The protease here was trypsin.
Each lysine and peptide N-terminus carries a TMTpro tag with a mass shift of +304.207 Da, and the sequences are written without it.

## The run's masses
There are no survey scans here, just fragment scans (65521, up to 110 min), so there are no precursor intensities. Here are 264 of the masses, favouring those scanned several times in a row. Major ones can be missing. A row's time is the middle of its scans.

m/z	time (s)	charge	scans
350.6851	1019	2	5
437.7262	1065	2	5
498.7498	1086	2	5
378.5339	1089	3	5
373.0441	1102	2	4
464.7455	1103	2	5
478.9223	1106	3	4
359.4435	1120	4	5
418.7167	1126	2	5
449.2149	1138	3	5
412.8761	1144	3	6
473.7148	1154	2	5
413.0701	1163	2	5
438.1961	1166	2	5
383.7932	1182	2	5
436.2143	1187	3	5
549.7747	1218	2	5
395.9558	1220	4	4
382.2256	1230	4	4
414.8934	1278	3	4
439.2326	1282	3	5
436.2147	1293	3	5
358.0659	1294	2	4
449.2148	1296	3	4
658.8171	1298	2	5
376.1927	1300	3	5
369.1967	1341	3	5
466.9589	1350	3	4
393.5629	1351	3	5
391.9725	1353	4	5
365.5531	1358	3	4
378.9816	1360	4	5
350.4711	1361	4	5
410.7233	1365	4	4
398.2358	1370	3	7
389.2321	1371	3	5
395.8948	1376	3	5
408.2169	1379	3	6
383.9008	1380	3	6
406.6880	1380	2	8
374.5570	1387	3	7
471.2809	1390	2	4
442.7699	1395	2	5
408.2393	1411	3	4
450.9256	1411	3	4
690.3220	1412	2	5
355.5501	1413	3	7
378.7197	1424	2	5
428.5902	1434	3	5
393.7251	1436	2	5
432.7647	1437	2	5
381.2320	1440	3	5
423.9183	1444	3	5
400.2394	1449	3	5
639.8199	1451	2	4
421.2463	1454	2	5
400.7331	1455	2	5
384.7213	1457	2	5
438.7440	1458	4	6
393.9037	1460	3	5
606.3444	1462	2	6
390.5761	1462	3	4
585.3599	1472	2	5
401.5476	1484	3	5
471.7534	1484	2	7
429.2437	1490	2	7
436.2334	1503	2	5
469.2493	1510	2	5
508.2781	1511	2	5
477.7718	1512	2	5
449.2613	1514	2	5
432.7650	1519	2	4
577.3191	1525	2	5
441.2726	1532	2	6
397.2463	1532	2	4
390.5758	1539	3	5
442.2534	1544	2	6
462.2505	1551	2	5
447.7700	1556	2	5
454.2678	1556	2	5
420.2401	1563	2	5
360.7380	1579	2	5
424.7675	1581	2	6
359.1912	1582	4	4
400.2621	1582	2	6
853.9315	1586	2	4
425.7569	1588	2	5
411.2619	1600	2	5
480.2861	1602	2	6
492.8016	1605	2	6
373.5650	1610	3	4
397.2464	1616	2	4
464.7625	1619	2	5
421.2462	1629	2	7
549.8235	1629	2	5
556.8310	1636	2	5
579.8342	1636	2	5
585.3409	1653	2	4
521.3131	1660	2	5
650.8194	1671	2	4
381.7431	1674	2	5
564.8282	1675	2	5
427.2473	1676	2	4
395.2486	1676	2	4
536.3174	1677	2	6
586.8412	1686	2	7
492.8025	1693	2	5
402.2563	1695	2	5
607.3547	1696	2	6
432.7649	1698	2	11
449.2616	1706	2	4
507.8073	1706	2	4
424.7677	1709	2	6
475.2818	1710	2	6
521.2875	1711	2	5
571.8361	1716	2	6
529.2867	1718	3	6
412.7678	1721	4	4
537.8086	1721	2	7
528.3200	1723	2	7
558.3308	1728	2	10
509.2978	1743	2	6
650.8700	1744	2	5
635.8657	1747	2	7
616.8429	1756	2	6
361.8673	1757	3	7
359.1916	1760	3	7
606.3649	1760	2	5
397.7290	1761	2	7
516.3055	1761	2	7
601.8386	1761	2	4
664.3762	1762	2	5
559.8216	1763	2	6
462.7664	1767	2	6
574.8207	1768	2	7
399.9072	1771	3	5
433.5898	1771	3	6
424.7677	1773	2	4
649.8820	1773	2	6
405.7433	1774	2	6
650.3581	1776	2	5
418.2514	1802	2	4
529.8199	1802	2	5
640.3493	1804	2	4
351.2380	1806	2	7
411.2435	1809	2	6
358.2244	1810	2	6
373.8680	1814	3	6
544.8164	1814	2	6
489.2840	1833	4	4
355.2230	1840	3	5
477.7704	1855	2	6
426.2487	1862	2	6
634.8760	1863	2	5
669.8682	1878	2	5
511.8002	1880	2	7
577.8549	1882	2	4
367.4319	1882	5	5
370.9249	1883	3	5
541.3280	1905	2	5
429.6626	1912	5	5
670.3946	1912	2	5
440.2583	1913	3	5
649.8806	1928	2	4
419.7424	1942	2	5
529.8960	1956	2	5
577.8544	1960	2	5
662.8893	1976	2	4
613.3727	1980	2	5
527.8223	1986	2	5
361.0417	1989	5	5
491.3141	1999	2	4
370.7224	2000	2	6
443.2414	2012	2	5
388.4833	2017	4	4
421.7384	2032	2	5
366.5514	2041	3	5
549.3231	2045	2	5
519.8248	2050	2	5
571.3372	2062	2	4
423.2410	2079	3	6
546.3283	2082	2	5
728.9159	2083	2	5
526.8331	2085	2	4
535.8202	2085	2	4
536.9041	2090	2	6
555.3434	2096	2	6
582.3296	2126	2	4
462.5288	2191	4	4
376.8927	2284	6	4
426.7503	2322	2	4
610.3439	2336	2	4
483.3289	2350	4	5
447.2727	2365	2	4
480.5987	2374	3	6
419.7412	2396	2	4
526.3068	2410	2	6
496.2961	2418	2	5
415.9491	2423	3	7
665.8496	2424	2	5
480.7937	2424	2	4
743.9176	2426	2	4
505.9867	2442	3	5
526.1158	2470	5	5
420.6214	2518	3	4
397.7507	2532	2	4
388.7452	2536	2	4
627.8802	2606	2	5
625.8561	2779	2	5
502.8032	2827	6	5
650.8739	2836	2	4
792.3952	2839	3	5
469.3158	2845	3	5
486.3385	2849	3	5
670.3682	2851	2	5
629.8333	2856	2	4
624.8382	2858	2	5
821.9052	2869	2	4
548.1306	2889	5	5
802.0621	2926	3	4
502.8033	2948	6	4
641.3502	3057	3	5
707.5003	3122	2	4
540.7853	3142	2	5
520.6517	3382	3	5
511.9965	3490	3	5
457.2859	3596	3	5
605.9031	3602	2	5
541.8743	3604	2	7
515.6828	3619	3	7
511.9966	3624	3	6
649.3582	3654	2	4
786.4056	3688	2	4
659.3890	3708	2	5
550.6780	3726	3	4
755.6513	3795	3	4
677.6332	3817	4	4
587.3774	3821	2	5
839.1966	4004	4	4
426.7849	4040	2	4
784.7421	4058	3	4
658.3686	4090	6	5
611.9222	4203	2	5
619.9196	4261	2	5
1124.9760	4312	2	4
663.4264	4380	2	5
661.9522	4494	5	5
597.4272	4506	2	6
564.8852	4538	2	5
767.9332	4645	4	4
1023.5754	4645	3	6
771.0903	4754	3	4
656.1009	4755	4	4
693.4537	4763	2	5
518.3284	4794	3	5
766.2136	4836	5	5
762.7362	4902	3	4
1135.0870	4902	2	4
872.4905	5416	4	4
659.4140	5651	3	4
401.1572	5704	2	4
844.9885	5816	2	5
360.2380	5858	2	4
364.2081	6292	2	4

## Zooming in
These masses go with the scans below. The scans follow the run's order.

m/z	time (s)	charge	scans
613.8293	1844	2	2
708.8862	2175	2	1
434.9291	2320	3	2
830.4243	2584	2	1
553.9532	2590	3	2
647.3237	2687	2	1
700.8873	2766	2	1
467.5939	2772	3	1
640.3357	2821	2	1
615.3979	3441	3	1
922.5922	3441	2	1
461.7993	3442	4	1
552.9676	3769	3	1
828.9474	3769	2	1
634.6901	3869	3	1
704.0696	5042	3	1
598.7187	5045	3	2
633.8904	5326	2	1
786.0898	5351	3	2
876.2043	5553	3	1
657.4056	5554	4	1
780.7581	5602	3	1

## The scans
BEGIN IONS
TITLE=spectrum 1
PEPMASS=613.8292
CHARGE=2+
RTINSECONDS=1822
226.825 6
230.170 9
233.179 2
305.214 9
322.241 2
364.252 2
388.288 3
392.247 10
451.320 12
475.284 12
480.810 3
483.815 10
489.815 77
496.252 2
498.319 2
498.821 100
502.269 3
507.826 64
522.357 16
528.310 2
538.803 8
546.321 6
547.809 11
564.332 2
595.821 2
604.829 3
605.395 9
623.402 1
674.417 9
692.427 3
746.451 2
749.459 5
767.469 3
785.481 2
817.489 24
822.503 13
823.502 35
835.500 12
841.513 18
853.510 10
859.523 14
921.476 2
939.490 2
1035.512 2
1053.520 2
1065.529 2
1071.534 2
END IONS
Identified fragments: no assignments
Hits: not identified

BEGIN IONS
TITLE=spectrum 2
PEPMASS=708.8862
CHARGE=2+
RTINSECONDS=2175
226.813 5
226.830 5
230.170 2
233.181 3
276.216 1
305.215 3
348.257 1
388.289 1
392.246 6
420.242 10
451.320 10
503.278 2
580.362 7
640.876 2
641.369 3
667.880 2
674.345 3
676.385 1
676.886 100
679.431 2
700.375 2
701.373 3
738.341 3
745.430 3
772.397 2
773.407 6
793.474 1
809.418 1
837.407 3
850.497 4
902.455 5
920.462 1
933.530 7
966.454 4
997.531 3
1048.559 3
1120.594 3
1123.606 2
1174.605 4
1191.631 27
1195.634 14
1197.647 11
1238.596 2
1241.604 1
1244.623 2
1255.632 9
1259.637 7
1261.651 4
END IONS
Identified fragments: 451.320 [y1 +K], 580.362 [y2 +E], 679.431 [y3 +V], 793.474 [y4 +N], 850.497 [y5 +G], 997.531 [y6 +M[Oxidation]], 420.242 [b1 +D], 738.341 [b4 +M[Oxidation]GN], 837.407 [b5 +V], 966.454 [b6 +E], 933.530 [y6-CH4SO], 503.278 [b2-CH4SO], 674.345 [b4-CH4SO], 773.407 [b5-CH4SO], 902.455 [b6-CH4SO], 392.246 [a1], 809.418 [a5], 676.886 [precursor-CH4SO^2+], 700.375 [precursor-NH3^2+], 305.215 [whole tag]
Hits:
1. DM[Oxidation]GNVEK - confident, 99%

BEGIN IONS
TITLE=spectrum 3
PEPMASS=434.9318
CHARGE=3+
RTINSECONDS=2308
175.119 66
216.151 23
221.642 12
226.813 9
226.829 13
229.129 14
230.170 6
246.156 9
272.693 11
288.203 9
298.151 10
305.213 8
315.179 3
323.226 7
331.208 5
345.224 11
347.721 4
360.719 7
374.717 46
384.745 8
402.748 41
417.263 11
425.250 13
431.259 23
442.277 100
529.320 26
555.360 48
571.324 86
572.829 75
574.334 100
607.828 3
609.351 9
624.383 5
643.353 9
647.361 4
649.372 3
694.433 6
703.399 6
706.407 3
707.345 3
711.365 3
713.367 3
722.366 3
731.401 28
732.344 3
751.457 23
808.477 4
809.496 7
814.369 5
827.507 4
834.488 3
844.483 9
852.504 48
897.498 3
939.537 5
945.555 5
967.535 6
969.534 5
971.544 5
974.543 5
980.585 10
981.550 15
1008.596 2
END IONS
Identified fragments: 175.119 [y1 +R], 246.156 [y2 +A], 345.224 [y3 +V], 442.277 [y4 +P], 221.642 [y4^2+], 555.360 [y5 +L], 384.745 [y7^2+ +GR], 374.717 [b4^2+], 431.259 [b5^2+ +L], 529.320 [b7^2+ +PV], 229.129 [y2-NH3], 425.250 [y4-NH3], 694.433 [y6-NH3], 347.721 [y6-NH3^2+], 751.457 [y7-NH3], 852.504 [y8-NH3], 731.401 [b4-NH3], 844.483 [b5-NH3], 315.179 [internal-TGR], 305.213 [whole tag]
Hits:
1. ETGRLPVAR - confident, 98%

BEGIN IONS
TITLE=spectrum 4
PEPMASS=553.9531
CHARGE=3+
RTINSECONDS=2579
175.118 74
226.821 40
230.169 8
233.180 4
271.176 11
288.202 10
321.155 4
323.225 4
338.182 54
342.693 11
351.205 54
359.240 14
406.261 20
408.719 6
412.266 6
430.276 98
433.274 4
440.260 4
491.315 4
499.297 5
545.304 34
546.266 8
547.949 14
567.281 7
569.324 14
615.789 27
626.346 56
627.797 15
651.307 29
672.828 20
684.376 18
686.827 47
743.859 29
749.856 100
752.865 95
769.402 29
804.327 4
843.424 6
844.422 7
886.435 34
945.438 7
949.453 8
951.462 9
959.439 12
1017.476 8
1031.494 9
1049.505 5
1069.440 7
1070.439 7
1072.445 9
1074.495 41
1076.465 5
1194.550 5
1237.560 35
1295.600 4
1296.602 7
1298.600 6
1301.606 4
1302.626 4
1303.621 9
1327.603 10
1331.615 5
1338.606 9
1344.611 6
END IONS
Identified fragments: 175.118 [y1 +R], 288.202 [y2 +L], 359.240 [y3 +A], 430.276 [y4 +A], 545.304 [y5 +D], 351.205 [y6^2+ +R], 408.719 [y7^2+ +D], 546.266 [y10^2+ +GMS], 627.797 [y11^2+ +Y], 406.261 [b1 +T], 569.324 [b2 +Y], 626.346 [b3 +G], 844.422 [b5 +MS], 959.439 [b6 +D], 615.789 [b8^2+ +RD], 1301.606 [b9 +A], 651.307 [b9^2+], 686.827 [b10^2+ +A], 271.176 [y2-NH3], 412.266 [y4-H2O], 684.376 [y6-NH3], 342.693 [y6-NH3^2+], 886.435 [y8-NH3], 1017.476 [y9-NH3], 1074.495 [y10-NH3], 1237.560 [y11-NH3], 547.949 [precursor-H2O^3+]
Hits:
1. TYGMSDRDAALR - confident, 99%

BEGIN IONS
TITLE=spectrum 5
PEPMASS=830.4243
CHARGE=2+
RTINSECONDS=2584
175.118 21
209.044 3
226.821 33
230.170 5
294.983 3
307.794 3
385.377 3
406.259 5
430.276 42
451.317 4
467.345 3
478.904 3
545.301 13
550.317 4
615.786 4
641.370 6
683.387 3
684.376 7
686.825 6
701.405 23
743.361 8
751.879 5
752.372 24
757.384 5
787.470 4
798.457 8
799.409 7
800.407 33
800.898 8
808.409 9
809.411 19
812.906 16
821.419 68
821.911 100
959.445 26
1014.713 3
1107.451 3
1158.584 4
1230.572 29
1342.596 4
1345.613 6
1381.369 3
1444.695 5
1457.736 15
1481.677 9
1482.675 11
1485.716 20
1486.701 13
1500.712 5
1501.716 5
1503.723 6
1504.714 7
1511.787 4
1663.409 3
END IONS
The same neutral mass as scan 4, at another charge and at about the same time. Shared peaks include that scan's b1, b6, b8^2+, b10^2+, y1, y4 and y5.
Identified fragments: 175.118 [y1 +R], 430.276 [y4 +AAL], 545.301 [y5 +D], 701.405 [y6 +R], 406.259 [b1 +T], 757.384 [b4 +YGM], 959.445 [b6 +SD], 1230.572 [b8 +RD], 615.786 [b8^2+], 686.825 [b10^2+ +AA], 1485.716 [b11 +L], 743.361 [b11^2+], 683.387 [y6-H2O], 684.376 [y6-NH3], 799.409 [y7-NH3], 1457.736 [a11], 821.419 [precursor-H2O^2+], 821.911 [precursor-NH3^2+]
Hits:
1. TYGMSDRDAALR - confident, 99%

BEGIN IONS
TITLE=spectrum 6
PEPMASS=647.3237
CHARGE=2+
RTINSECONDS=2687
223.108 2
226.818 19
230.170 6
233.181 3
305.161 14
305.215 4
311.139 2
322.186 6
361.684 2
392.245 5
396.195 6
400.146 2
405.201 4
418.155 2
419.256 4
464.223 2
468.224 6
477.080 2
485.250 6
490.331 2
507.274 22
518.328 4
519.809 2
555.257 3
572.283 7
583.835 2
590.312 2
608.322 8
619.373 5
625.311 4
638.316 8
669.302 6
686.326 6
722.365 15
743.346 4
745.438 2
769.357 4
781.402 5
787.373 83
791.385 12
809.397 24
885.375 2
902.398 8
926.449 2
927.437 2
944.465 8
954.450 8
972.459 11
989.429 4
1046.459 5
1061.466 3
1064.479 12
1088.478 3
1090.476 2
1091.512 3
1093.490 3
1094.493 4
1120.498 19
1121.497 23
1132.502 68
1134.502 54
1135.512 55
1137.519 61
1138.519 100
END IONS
Identified fragments: 322.186 [y2 +FR], 485.250 [y3 +Y], 572.283 [y4 +S], 686.326 [y5 +N], 787.373 [y6 +T], 902.398 [y7 +D], 392.245 [b1 +S], 507.274 [b2 +D], 608.322 [b3 +T], 722.365 [b4 +N], 809.397 [b5 +S], 972.459 [b6 +Y], 305.161 [y2-NH3], 468.224 [y3-NH3], 555.257 [y4-NH3], 669.302 [y5-NH3], 769.357 [y6-H2O], 885.375 [y7-NH3], 590.312 [b3-H2O], 791.385 [b5-H2O], 954.450 [b6-H2O], 781.402 [a5], 944.465 [a6], 638.316 [precursor-H2O^2+], 418.155 [internal-DTNS], 305.215 [whole tag]
Hits:
1. SDTNSYFR - confident, 99%

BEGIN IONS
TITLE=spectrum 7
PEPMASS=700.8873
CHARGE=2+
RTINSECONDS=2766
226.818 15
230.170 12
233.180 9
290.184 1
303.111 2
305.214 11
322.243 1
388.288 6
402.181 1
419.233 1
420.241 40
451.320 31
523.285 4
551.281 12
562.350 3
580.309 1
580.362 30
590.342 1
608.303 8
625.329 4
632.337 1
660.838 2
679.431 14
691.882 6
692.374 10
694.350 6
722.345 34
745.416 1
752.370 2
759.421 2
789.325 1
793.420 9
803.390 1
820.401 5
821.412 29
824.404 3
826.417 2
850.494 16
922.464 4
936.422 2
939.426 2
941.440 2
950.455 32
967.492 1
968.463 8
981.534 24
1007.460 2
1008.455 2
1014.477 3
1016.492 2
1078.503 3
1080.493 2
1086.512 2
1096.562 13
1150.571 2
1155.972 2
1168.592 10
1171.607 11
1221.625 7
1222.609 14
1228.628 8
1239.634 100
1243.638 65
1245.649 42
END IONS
Against scan 2, this peptide measures about 16.00 Da lighter. Shared peaks include that scan's b1, y1, y2, y3 and y5. Shifted by that mass: that scan's b4 to 722.345, b5 to 821.412, b6 to 950.455, y6 to 981.534.
Identified fragments: 451.320 [y1 +K], 580.362 [y2 +E], 679.431 [y3 +V], 850.494 [y5 +GN], 981.534 [y6 +M], 420.241 [b1 +D], 551.281 [b2 +M], 608.303 [b3 +G], 722.345 [b4 +N], 821.412 [b5 +V], 950.455 [b6 +E], 562.350 [y2-H2O], 523.285 [a2], 580.309 [a3], 694.350 [a4], 793.420 [a5], 922.464 [a6], 691.882 [precursor-H2O^2+], 692.374 [precursor-NH3^2+], 303.111 [internal-MGN], 402.181 [internal-MGNV], 305.214 [whole tag]
Hits:
1. DMGNVEK - confident, 99%

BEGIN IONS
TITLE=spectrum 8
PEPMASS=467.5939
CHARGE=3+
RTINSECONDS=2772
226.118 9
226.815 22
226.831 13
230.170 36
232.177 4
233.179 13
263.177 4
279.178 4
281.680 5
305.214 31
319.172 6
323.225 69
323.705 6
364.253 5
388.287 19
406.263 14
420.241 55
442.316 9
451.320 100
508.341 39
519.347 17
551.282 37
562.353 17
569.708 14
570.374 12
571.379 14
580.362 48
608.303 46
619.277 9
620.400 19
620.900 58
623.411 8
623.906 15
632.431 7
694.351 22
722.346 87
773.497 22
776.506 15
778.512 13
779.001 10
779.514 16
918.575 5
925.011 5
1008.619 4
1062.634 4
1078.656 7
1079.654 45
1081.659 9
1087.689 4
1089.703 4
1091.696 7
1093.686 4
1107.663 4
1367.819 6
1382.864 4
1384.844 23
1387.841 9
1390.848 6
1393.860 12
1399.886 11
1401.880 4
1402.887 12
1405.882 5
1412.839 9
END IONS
Same neutral mass as scan 7, in a different charge state and at about the same time. Shared peaks include that scan's b1, b2, b3, b4, y1 and y2.
Identified fragments: 451.320 [y1 +K], 580.362 [y2 +E], 420.241 [b1 +D], 551.282 [b2 +M], 608.303 [b3 +G], 722.346 [b4 +N], 562.353 [y2-H2O], 281.680 [y2-H2O^2+], 694.351 [a4], 305.214 [whole tag]
Hits:
1. DMGNVEK - confident, 99%

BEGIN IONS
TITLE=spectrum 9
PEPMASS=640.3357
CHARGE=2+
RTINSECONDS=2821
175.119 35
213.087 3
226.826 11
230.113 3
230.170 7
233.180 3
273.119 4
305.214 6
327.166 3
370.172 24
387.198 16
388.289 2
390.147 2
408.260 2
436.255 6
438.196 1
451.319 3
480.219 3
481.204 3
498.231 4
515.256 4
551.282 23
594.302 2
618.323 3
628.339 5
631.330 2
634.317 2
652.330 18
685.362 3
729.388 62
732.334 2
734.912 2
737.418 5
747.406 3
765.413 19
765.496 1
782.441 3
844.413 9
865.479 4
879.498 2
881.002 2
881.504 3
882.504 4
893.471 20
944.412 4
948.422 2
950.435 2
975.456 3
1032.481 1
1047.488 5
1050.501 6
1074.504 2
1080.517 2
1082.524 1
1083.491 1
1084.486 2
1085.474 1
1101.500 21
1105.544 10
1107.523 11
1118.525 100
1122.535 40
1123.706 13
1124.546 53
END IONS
Identified fragments: 175.119 [y1 +R], 387.198 [y3 +PD], 515.256 [y4 +Q], 628.339 [y5 +L], 729.388 [y6 +T], 844.413 [y7 +D], 436.255 [b1 +M], 551.282 [b2 +D], 652.330 [b3 +T], 765.413 [b4 +L], 893.471 [b5 +Q], 1105.544 [b7 +PD], 273.119 [y2-NH3], 370.172 [y3-NH3], 498.231 [y4-NH3], 634.317 [b3-H2O], 747.406 [b4-H2O], 408.260 [a1], 737.418 [a4], 865.479 [a5], 631.330 [precursor-H2O^2+], 213.087 [internal-PD], 305.214 [whole tag]
Hits:
1. MDTLQPDR - confident, 99%

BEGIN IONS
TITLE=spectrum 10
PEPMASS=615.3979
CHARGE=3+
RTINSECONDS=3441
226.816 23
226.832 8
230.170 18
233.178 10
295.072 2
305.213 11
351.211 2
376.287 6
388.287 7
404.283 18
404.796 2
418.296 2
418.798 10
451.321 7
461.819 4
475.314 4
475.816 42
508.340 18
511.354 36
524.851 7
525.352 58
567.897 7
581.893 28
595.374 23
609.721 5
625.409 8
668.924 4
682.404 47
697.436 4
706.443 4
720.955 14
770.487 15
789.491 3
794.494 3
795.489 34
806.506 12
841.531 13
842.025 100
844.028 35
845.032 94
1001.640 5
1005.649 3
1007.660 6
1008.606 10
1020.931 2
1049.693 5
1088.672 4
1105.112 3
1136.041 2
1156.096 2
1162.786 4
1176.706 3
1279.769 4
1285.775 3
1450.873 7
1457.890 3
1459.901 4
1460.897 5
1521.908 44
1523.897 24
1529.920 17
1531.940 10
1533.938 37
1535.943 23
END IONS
Identified fragments: 451.321 [y1 +K], 508.340 [y2 +G], 595.374 [y3 +S], 682.404 [y4 +S], 795.489 [y5 +L], 1008.606 [y7 +NV], 720.955 [y8^2+ +K], 404.283 [b1 +V], 418.798 [b2^2+ +K], 475.816 [b3^2+ +N], 1049.693 [b4 +V], 525.352 [b4^2+], 1162.786 [b5 +L], 581.893 [b5^2+], 625.409 [b6^2+ +S], 668.924 [b7^2+ +S], 697.436 [b8^2+ +G], 376.287 [a1], 609.721 [precursor-NH3^3+], 305.213 [whole tag]
Hits:
1. VKNVLSSGK - confident, 99%

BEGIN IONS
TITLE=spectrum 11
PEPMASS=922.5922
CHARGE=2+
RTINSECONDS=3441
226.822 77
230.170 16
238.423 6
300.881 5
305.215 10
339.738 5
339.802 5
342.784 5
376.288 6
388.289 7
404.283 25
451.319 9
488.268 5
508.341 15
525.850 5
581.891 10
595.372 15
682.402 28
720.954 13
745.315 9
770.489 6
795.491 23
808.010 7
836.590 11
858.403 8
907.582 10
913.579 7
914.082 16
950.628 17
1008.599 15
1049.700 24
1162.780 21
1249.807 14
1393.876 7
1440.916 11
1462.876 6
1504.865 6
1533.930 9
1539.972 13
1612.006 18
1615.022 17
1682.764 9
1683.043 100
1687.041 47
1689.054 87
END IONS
Same neutral mass as scan 10, at another charge and at about the same time. Recurring here: that scan's b5^2+, y1, y2, y3, y4, y5, y7 and y8^2+.
Identified fragments: 451.319 [y1 +K], 508.341 [y2 +G], 595.372 [y3 +S], 682.402 [y4 +S], 795.491 [y5 +L], 1008.599 [y7 +NV], 1440.916 [y8 +K], 720.954 [y8^2+], 404.283 [b1 +V], 836.590 [b2 +K], 950.628 [b3 +N], 1049.700 [b4 +V], 1162.780 [b5 +L], 581.891 [b5^2+], 1249.807 [b6 +S], 1393.876 [b8 +SG], 376.288 [a1], 913.579 [precursor-H2O^2+], 914.082 [precursor-NH3^2+], 305.215 [whole tag]
Hits:
1. VKNVLSSGK - confident, 99%

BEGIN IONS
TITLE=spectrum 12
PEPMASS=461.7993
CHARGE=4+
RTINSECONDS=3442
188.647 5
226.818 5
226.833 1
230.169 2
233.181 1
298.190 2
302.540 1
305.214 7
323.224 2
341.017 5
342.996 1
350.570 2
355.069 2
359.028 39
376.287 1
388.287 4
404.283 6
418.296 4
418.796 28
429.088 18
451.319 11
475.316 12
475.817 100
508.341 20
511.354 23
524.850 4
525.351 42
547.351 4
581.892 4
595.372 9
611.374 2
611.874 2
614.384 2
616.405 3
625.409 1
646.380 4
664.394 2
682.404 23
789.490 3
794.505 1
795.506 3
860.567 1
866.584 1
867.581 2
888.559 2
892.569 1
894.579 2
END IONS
The same neutral mass as scan 11, at another charge and at about the same time. Shared peaks include scan 11's b1, b5^2+, y1, y2, y3 and y4.
Identified fragments: 451.319 [y1 +K], 508.341 [y2 +G], 595.372 [y3 +S], 298.190 [y3^2+], 682.404 [y4 +S], 404.283 [b1 +V], 418.796 [b2^2+ +K], 475.817 [b3^2+ +N], 525.351 [b4^2+ +V], 581.892 [b5^2+ +L], 625.409 [b6^2+ +S], 664.394 [y4-H2O], 616.405 [b6-H2O^2+], 376.287 [a1], 547.351 [internal-KN], 305.214 [whole tag]
Hits:
1. VKNVLSSGK - confident, 99%

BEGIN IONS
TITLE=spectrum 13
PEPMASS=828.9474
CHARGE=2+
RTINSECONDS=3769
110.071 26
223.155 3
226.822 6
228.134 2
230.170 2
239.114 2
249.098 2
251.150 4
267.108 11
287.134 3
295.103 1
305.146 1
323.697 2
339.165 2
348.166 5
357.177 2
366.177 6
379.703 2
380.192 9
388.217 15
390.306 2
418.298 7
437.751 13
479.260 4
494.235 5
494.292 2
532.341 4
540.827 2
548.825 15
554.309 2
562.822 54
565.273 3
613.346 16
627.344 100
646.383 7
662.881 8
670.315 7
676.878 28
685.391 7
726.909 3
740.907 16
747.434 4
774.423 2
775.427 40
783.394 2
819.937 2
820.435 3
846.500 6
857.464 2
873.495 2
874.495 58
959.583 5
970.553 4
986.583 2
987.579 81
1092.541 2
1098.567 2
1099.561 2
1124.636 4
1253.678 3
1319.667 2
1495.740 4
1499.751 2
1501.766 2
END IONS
Identified fragments: 305.146 [y3 +QAS], 670.315 [y6 +HEV], 783.394 [y7 +L], 418.298 [b1 +L], 532.341 [b2 +N], 646.383 [b3 +N], 775.427 [b4 +E], 874.495 [b5 +V], 987.579 [b6 +L], 1124.636 [b7 +H], 562.822 [b7^2+], 1253.678 [b8 +E], 627.344 [b8^2+], 676.878 [b9^2+ +V], 740.907 [b10^2+ +Q], 287.134 [y3-H2O], 857.464 [b5-NH3], 970.553 [b6-NH3], 554.309 [b7-NH3^2+], 390.306 [a1], 747.434 [a4], 846.500 [a5], 959.583 [a6], 819.937 [precursor-H2O^2+], 820.435 [precursor-NH3^2+], 223.155 [internal-LH-CO], 228.134 [internal-VQ], 239.114 [internal-HE-CO], 249.098 [internal-HE-H2O], 251.150 [internal-LH], 267.108 [internal-HE], 339.165 [internal-EVQ-H2O], 348.166 [internal-HEV-H2O], 357.177 [internal-EVQ], 366.177 [internal-HEV], 380.192 [internal-LHE], 479.260 [internal-EVLH], 494.235 [internal-HEVQ], 110.071 [imm H]
Hits:
1. LNNEVLHEVQAS - confident, 99%

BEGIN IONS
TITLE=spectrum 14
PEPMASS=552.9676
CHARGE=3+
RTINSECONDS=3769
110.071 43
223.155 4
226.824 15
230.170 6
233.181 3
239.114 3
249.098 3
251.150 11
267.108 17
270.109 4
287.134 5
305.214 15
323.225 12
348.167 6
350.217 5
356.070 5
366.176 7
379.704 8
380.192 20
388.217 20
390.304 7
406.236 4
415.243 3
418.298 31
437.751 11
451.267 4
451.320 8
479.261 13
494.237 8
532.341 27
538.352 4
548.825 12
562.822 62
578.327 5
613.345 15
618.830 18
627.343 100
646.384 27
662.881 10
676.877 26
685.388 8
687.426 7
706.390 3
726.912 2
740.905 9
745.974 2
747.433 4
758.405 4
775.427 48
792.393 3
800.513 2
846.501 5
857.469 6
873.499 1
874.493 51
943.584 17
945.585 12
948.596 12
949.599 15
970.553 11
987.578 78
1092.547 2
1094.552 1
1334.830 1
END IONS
Same neutral mass as scan 13, in a different charge state and at about the same time. The peaks in common include scan 13's b3, b4, b5, b6, b7^2+, b8^2+, b9^2+ and b10^2+.
Identified fragments: 418.298 [b1 +L], 532.341 [b2 +N], 646.384 [b3 +N], 775.427 [b4 +E], 874.493 [b5 +V], 987.578 [b6 +L], 562.822 [b7^2+ +H], 627.343 [b8^2+ +E], 676.877 [b9^2+ +V], 740.905 [b10^2+ +Q], 287.134 [y3-H2O], 758.405 [b4-NH3], 857.469 [b5-NH3], 970.553 [b6-NH3], 618.830 [b8-NH3^2+], 390.304 [a1], 747.433 [a4], 846.501 [a5], 223.155 [internal-LH-CO], 239.114 [internal-HE-CO], 249.098 [internal-HE-H2O], 251.150 [internal-LH], 267.108 [internal-HE], 348.167 [internal-HEV-H2O], 350.217 [internal-VLH], 366.176 [internal-HEV], 380.192 [internal-LHE], 479.261 [internal-EVLH], 494.237 [internal-HEVQ], 110.071 [imm H], 305.214 [whole tag]
Hits:
1. LNNEVLHEVQAS - confident, 99%

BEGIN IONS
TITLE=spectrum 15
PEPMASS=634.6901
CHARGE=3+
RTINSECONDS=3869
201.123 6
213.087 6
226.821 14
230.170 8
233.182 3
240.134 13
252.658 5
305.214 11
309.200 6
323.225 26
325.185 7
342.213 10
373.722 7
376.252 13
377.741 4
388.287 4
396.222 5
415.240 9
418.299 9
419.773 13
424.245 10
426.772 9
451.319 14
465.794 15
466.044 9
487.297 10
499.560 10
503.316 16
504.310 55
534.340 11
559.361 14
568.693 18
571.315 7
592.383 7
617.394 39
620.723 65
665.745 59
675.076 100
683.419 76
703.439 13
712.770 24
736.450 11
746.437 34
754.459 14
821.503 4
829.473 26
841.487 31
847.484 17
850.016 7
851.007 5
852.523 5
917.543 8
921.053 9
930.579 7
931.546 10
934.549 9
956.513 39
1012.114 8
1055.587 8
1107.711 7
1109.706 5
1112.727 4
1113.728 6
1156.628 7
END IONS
Identified fragments: 487.297 [y4], 683.419 [y6 +PV], 342.213 [y6^2+], 754.459 [y7 +A], 841.487 [y8 +S], 956.513 [y9 +D], 1055.587 [y10 +V], 1156.628 [y11 +T], 376.252 [b1 +A], 504.310 [b2 +Q], 617.394 [b3 +L], 746.437 [b4 +E], 847.484 [b5 +T], 829.473 [b5-H2O], 325.185 [internal-PVQ], 396.222 [internal-APVQ], 305.214 [whole tag]
Hits:
1. AQLETVDSAPVQALR - confident, 99%

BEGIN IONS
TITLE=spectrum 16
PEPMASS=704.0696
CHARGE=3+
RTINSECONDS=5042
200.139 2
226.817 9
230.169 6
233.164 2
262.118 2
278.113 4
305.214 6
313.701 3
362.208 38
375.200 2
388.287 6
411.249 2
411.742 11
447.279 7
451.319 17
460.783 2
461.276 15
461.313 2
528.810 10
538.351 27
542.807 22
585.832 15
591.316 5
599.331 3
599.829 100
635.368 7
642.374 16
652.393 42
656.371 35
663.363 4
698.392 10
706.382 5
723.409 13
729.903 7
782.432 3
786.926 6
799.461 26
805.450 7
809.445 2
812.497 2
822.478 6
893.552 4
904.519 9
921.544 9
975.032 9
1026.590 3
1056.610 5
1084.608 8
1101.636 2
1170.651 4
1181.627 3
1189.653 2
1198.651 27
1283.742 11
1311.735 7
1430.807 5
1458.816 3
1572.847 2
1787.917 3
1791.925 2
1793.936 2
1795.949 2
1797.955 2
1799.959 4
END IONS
Identified fragments: 451.319 [y1 +K], 538.351 [y2 +S], 652.393 [y3 +N], 799.461 [y4 +F], 1026.590 [y6 +NL], 1189.653 [y7 +Y], 461.313 [b1 +R], 723.409 [b3 +FD], 362.208 [b3^2+], 822.478 [b4 +V], 411.742 [b4^2+], 921.544 [b5 +V], 461.276 [b5^2+], 1084.608 [b6 +Y], 542.807 [b6^2+], 1198.651 [b7 +N], 599.829 [b7^2+], 1311.735 [b8 +L], 656.371 [b8^2+], 729.903 [b9^2+ +F], 1572.847 [b10 +N], 786.926 [b10^2+], 635.368 [y3-NH3], 782.432 [y4-NH3], 706.382 [b3-NH3], 805.450 [b4-NH3], 904.519 [b5-NH3], 1181.627 [b7-NH3], 591.316 [b7-NH3^2+], 893.552 [a5], 1056.610 [a6], 1170.651 [a7], 1283.742 [a8], 698.392 [precursor-NH3^3+], 262.118 [internal-FN], 278.113 [internal-YN], 375.200 [internal-NLF], 305.214 [whole tag]
Hits:
1. RFDVVYNLFNSK - confident, 99%

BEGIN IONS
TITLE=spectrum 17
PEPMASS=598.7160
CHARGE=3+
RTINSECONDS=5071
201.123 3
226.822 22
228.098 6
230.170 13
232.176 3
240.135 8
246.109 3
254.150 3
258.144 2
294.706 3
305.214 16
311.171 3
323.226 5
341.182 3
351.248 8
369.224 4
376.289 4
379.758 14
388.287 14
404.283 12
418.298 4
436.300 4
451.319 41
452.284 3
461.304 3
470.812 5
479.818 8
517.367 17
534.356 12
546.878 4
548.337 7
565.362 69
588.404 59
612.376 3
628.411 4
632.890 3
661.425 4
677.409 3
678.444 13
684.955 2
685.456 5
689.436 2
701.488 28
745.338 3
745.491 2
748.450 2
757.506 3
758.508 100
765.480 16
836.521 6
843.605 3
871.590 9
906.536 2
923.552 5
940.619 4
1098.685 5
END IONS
Identified fragments: 451.319 [y1 +K], 565.362 [y2 +N], 678.444 [y3 +L], 765.480 [y4 +S], 836.521 [y5 +A], 923.552 [y6 +S], 404.283 [b1 +V], 517.367 [b2 +L], 588.404 [b3 +A], 701.488 [b4 +L], 758.508 [b5 +G], 871.590 [b6 +I], 548.337 [y2-NH3], 661.425 [y3-NH3], 748.450 [y4-NH3], 940.619 [b7-H2O], 1098.685 [b9-H2O], 376.289 [a1], 201.123 [internal-IS], 228.098 [internal-SAS-H2O], 240.135 [internal-GIS-H2O], 246.109 [internal-SAS], 258.144 [internal-GIS], 305.214 [whole tag]
Hits:
1. VLALGISASLNK - confident, 99%

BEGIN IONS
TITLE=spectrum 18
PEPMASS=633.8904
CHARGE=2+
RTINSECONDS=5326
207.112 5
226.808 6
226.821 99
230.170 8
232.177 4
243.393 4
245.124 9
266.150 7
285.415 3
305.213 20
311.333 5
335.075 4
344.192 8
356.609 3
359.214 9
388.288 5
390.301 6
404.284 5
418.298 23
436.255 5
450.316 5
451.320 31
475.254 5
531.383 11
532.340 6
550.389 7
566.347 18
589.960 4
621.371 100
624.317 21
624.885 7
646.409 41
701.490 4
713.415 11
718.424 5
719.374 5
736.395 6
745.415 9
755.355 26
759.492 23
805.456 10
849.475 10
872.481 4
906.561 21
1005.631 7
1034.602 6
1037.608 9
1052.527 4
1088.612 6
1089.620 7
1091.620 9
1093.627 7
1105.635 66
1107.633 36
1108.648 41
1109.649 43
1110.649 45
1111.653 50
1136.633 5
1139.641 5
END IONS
Identified fragments: 621.371 [y5], 736.395 [y6 +D], 849.475 [y7 +I], 418.298 [b1 +L], 531.383 [b2 +I], 646.409 [b3 +D], 759.492 [b4 +L], 906.561 [b5 +F], 1005.631 [b6 +V], 245.124 [y2-NH3], 344.192 [y3-NH3], 719.374 [y6-NH3], 390.301 [a1], 624.885 [precursor-H2O^2+], 475.254 [internal-DLFV], 305.213 [whole tag]
Hits:
1. LIDLFVSR - confident, 99%

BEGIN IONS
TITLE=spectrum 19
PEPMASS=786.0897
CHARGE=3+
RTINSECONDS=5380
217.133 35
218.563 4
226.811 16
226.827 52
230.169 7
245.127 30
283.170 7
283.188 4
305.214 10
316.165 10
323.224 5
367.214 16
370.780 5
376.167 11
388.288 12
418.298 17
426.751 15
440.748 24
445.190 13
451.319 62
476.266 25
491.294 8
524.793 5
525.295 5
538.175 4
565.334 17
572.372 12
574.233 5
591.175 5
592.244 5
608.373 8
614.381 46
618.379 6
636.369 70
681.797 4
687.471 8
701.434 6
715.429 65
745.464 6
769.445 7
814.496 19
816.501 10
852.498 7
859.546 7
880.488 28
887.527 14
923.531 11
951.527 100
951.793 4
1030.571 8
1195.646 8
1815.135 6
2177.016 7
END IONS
Identified fragments: 451.319 [y1 +K], 614.381 [y2 +Y], 715.429 [y3 +T], 814.496 [y4 +V], 1030.571 [y6 +SE], 418.298 [b1 +L], 565.334 [b2 +M[Oxidation]], 636.369 [b3 +A], 880.488 [b5 +PF], 951.527 [b6 +A], 1195.646 [b8 +PF], 572.372 [b3-CH4SO], 887.527 [b6-CH4SO], 608.373 [a3], 852.498 [a5], 923.531 [a6], 217.133 [internal-PF-CO], 245.127 [internal-PF], 316.165 [internal-APF], 376.167 [internal-PFM], 592.244 [internal-PFMSE], 305.214 [whole tag]
Hits:
1. LM[Oxidation]APFAPFMSEVTYK - confident, 99%

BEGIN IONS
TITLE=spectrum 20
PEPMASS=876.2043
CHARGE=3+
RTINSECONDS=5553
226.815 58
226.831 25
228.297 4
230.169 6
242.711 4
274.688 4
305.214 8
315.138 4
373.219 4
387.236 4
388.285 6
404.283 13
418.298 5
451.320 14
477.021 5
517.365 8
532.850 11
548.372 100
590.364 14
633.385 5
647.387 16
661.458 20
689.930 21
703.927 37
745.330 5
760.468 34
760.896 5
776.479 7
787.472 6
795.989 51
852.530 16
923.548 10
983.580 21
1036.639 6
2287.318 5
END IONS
Identified fragments: 451.320 [y1 +K], 548.372 [y2 +P], 274.688 [y2^2+], 661.458 [y3 +I], 776.479 [y4 +D], 923.548 [y5 +F], 1036.639 [y6 +L], 404.283 [b1 +V], 517.365 [b2 +L], 532.850 [b4^2+ +KD], 590.364 [b5^2+ +D], 647.387 [b6^2+ +N], 703.927 [b7^2+ +L], 760.468 [b8^2+ +L], 795.989 [b9^2+ +A], 852.530 [b10^2+ +L], 983.580 [b12^2+ +FD], 787.472 [b9-NH3^2+], 305.214 [whole tag]
Hits:
1. VLKDDNLLALFDIPK - confident, 99%

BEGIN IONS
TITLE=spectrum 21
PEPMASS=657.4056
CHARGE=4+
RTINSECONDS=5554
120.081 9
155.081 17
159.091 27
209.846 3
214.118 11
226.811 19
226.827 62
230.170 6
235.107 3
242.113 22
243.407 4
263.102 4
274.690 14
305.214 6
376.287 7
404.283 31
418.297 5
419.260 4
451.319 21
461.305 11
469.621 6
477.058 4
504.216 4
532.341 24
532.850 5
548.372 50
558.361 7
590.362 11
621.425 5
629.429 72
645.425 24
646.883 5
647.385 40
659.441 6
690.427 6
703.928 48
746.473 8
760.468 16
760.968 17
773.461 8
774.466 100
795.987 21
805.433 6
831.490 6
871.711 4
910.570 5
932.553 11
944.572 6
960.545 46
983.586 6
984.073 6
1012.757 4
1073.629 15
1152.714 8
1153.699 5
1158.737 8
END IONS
The same neutral mass as scan 20, at another charge and at about the same time. The peaks in common include that scan's b6^2+, b7^2+, b8^2+, b9^2+, b12^2+, y1, y2 and y2^2+.
Identified fragments: 451.319 [y1 +K], 548.372 [y2 +P], 274.690 [y2^2+], 404.283 [b1 +V], 532.850 [b4^2+ +LKD], 590.362 [b5^2+ +D], 647.385 [b6^2+ +N], 703.928 [b7^2+ +L], 760.468 [b8^2+ +L], 795.987 [b9^2+ +A], 983.586 [b12^2+ +LFD], 376.287 [a1], 120.081 [imm F], 305.214 [whole tag], 760.968 [b8^2+ M+1]
Hits:
1. VLKDDNLLALFDIPK - confident, 99%

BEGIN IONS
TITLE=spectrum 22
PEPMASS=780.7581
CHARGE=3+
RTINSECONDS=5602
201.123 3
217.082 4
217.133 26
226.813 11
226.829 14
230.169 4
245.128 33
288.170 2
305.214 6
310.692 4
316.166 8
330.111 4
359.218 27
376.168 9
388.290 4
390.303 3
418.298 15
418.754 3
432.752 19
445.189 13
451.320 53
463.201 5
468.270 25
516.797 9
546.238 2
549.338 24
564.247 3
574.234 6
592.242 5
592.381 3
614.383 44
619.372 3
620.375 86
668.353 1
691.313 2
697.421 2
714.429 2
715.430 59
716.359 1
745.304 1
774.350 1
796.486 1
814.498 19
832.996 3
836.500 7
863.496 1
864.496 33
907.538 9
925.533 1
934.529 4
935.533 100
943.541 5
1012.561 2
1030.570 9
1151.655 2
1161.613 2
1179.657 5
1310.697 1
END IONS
Compared with scan 19, this peptide measures about 15.99 Da lighter. Recurring here: that scan's b1, y1, y2, y3, y4 and y6. Moved by the same mass: scan 19's b2 to 549.338, b3 to 620.375, b5 to 864.496, b6 to 935.533, b8 to 1179.657.
Identified fragments: 451.320 [y1 +K], 614.383 [y2 +Y], 715.430 [y3 +T], 814.498 [y4 +V], 943.541 [y5 +E], 1030.570 [y6 +S], 1161.613 [y7 +M], 418.298 [b1 +L], 549.338 [b2 +M], 620.375 [b3 +A], 864.496 [b5 +PF], 935.533 [b6 +A], 1179.657 [b8 +PF], 1310.697 [b9 +M], 697.421 [y3-H2O], 796.486 [y4-H2O], 925.533 [y5-H2O], 1012.561 [y6-H2O], 390.303 [a1], 592.381 [a3], 836.500 [a5], 907.538 [a6], 1151.655 [a8], 201.123 [internal-VT], 217.082 [internal-SE], 217.133 [internal-PF-CO], 245.128 [internal-PF], 316.166 [internal-APF], 376.168 [internal-PFM], 463.201 [internal-PFMS], 592.242 [internal-PFMSE], 691.313 [internal-PFMSEV], 305.214 [whole tag]
Hits:
1. LMAPFAPFMSEVTYK - confident, 99%

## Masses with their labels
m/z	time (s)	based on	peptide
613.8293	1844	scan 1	no label
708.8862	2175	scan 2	DM[Oxidation]GNVEK
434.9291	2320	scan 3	ETGRLPVAR
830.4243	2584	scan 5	TYGMSDRDAALR
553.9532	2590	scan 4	TYGMSDRDAALR
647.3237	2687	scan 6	SDTNSYFR
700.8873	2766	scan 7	DMGNVEK
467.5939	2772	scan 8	DMGNVEK
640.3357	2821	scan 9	MDTLQPDR
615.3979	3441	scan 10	VKNVLSSGK
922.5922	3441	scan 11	VKNVLSSGK
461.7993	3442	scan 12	VKNVLSSGK
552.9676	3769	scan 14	LNNEVLHEVQAS
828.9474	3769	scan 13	LNNEVLHEVQAS
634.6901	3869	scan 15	AQLETVDSAPVQALR
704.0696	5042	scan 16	RFDVVYNLFNSK
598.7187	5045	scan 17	VLALGISASLNK
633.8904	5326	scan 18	LIDLFVSR
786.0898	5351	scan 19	LM[Oxidation]APFAPFMSEVTYK
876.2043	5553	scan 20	VLKDDNLLALFDIPK
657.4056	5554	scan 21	VLKDDNLLALFDIPK
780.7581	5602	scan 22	LMAPFAPFMSEVTYK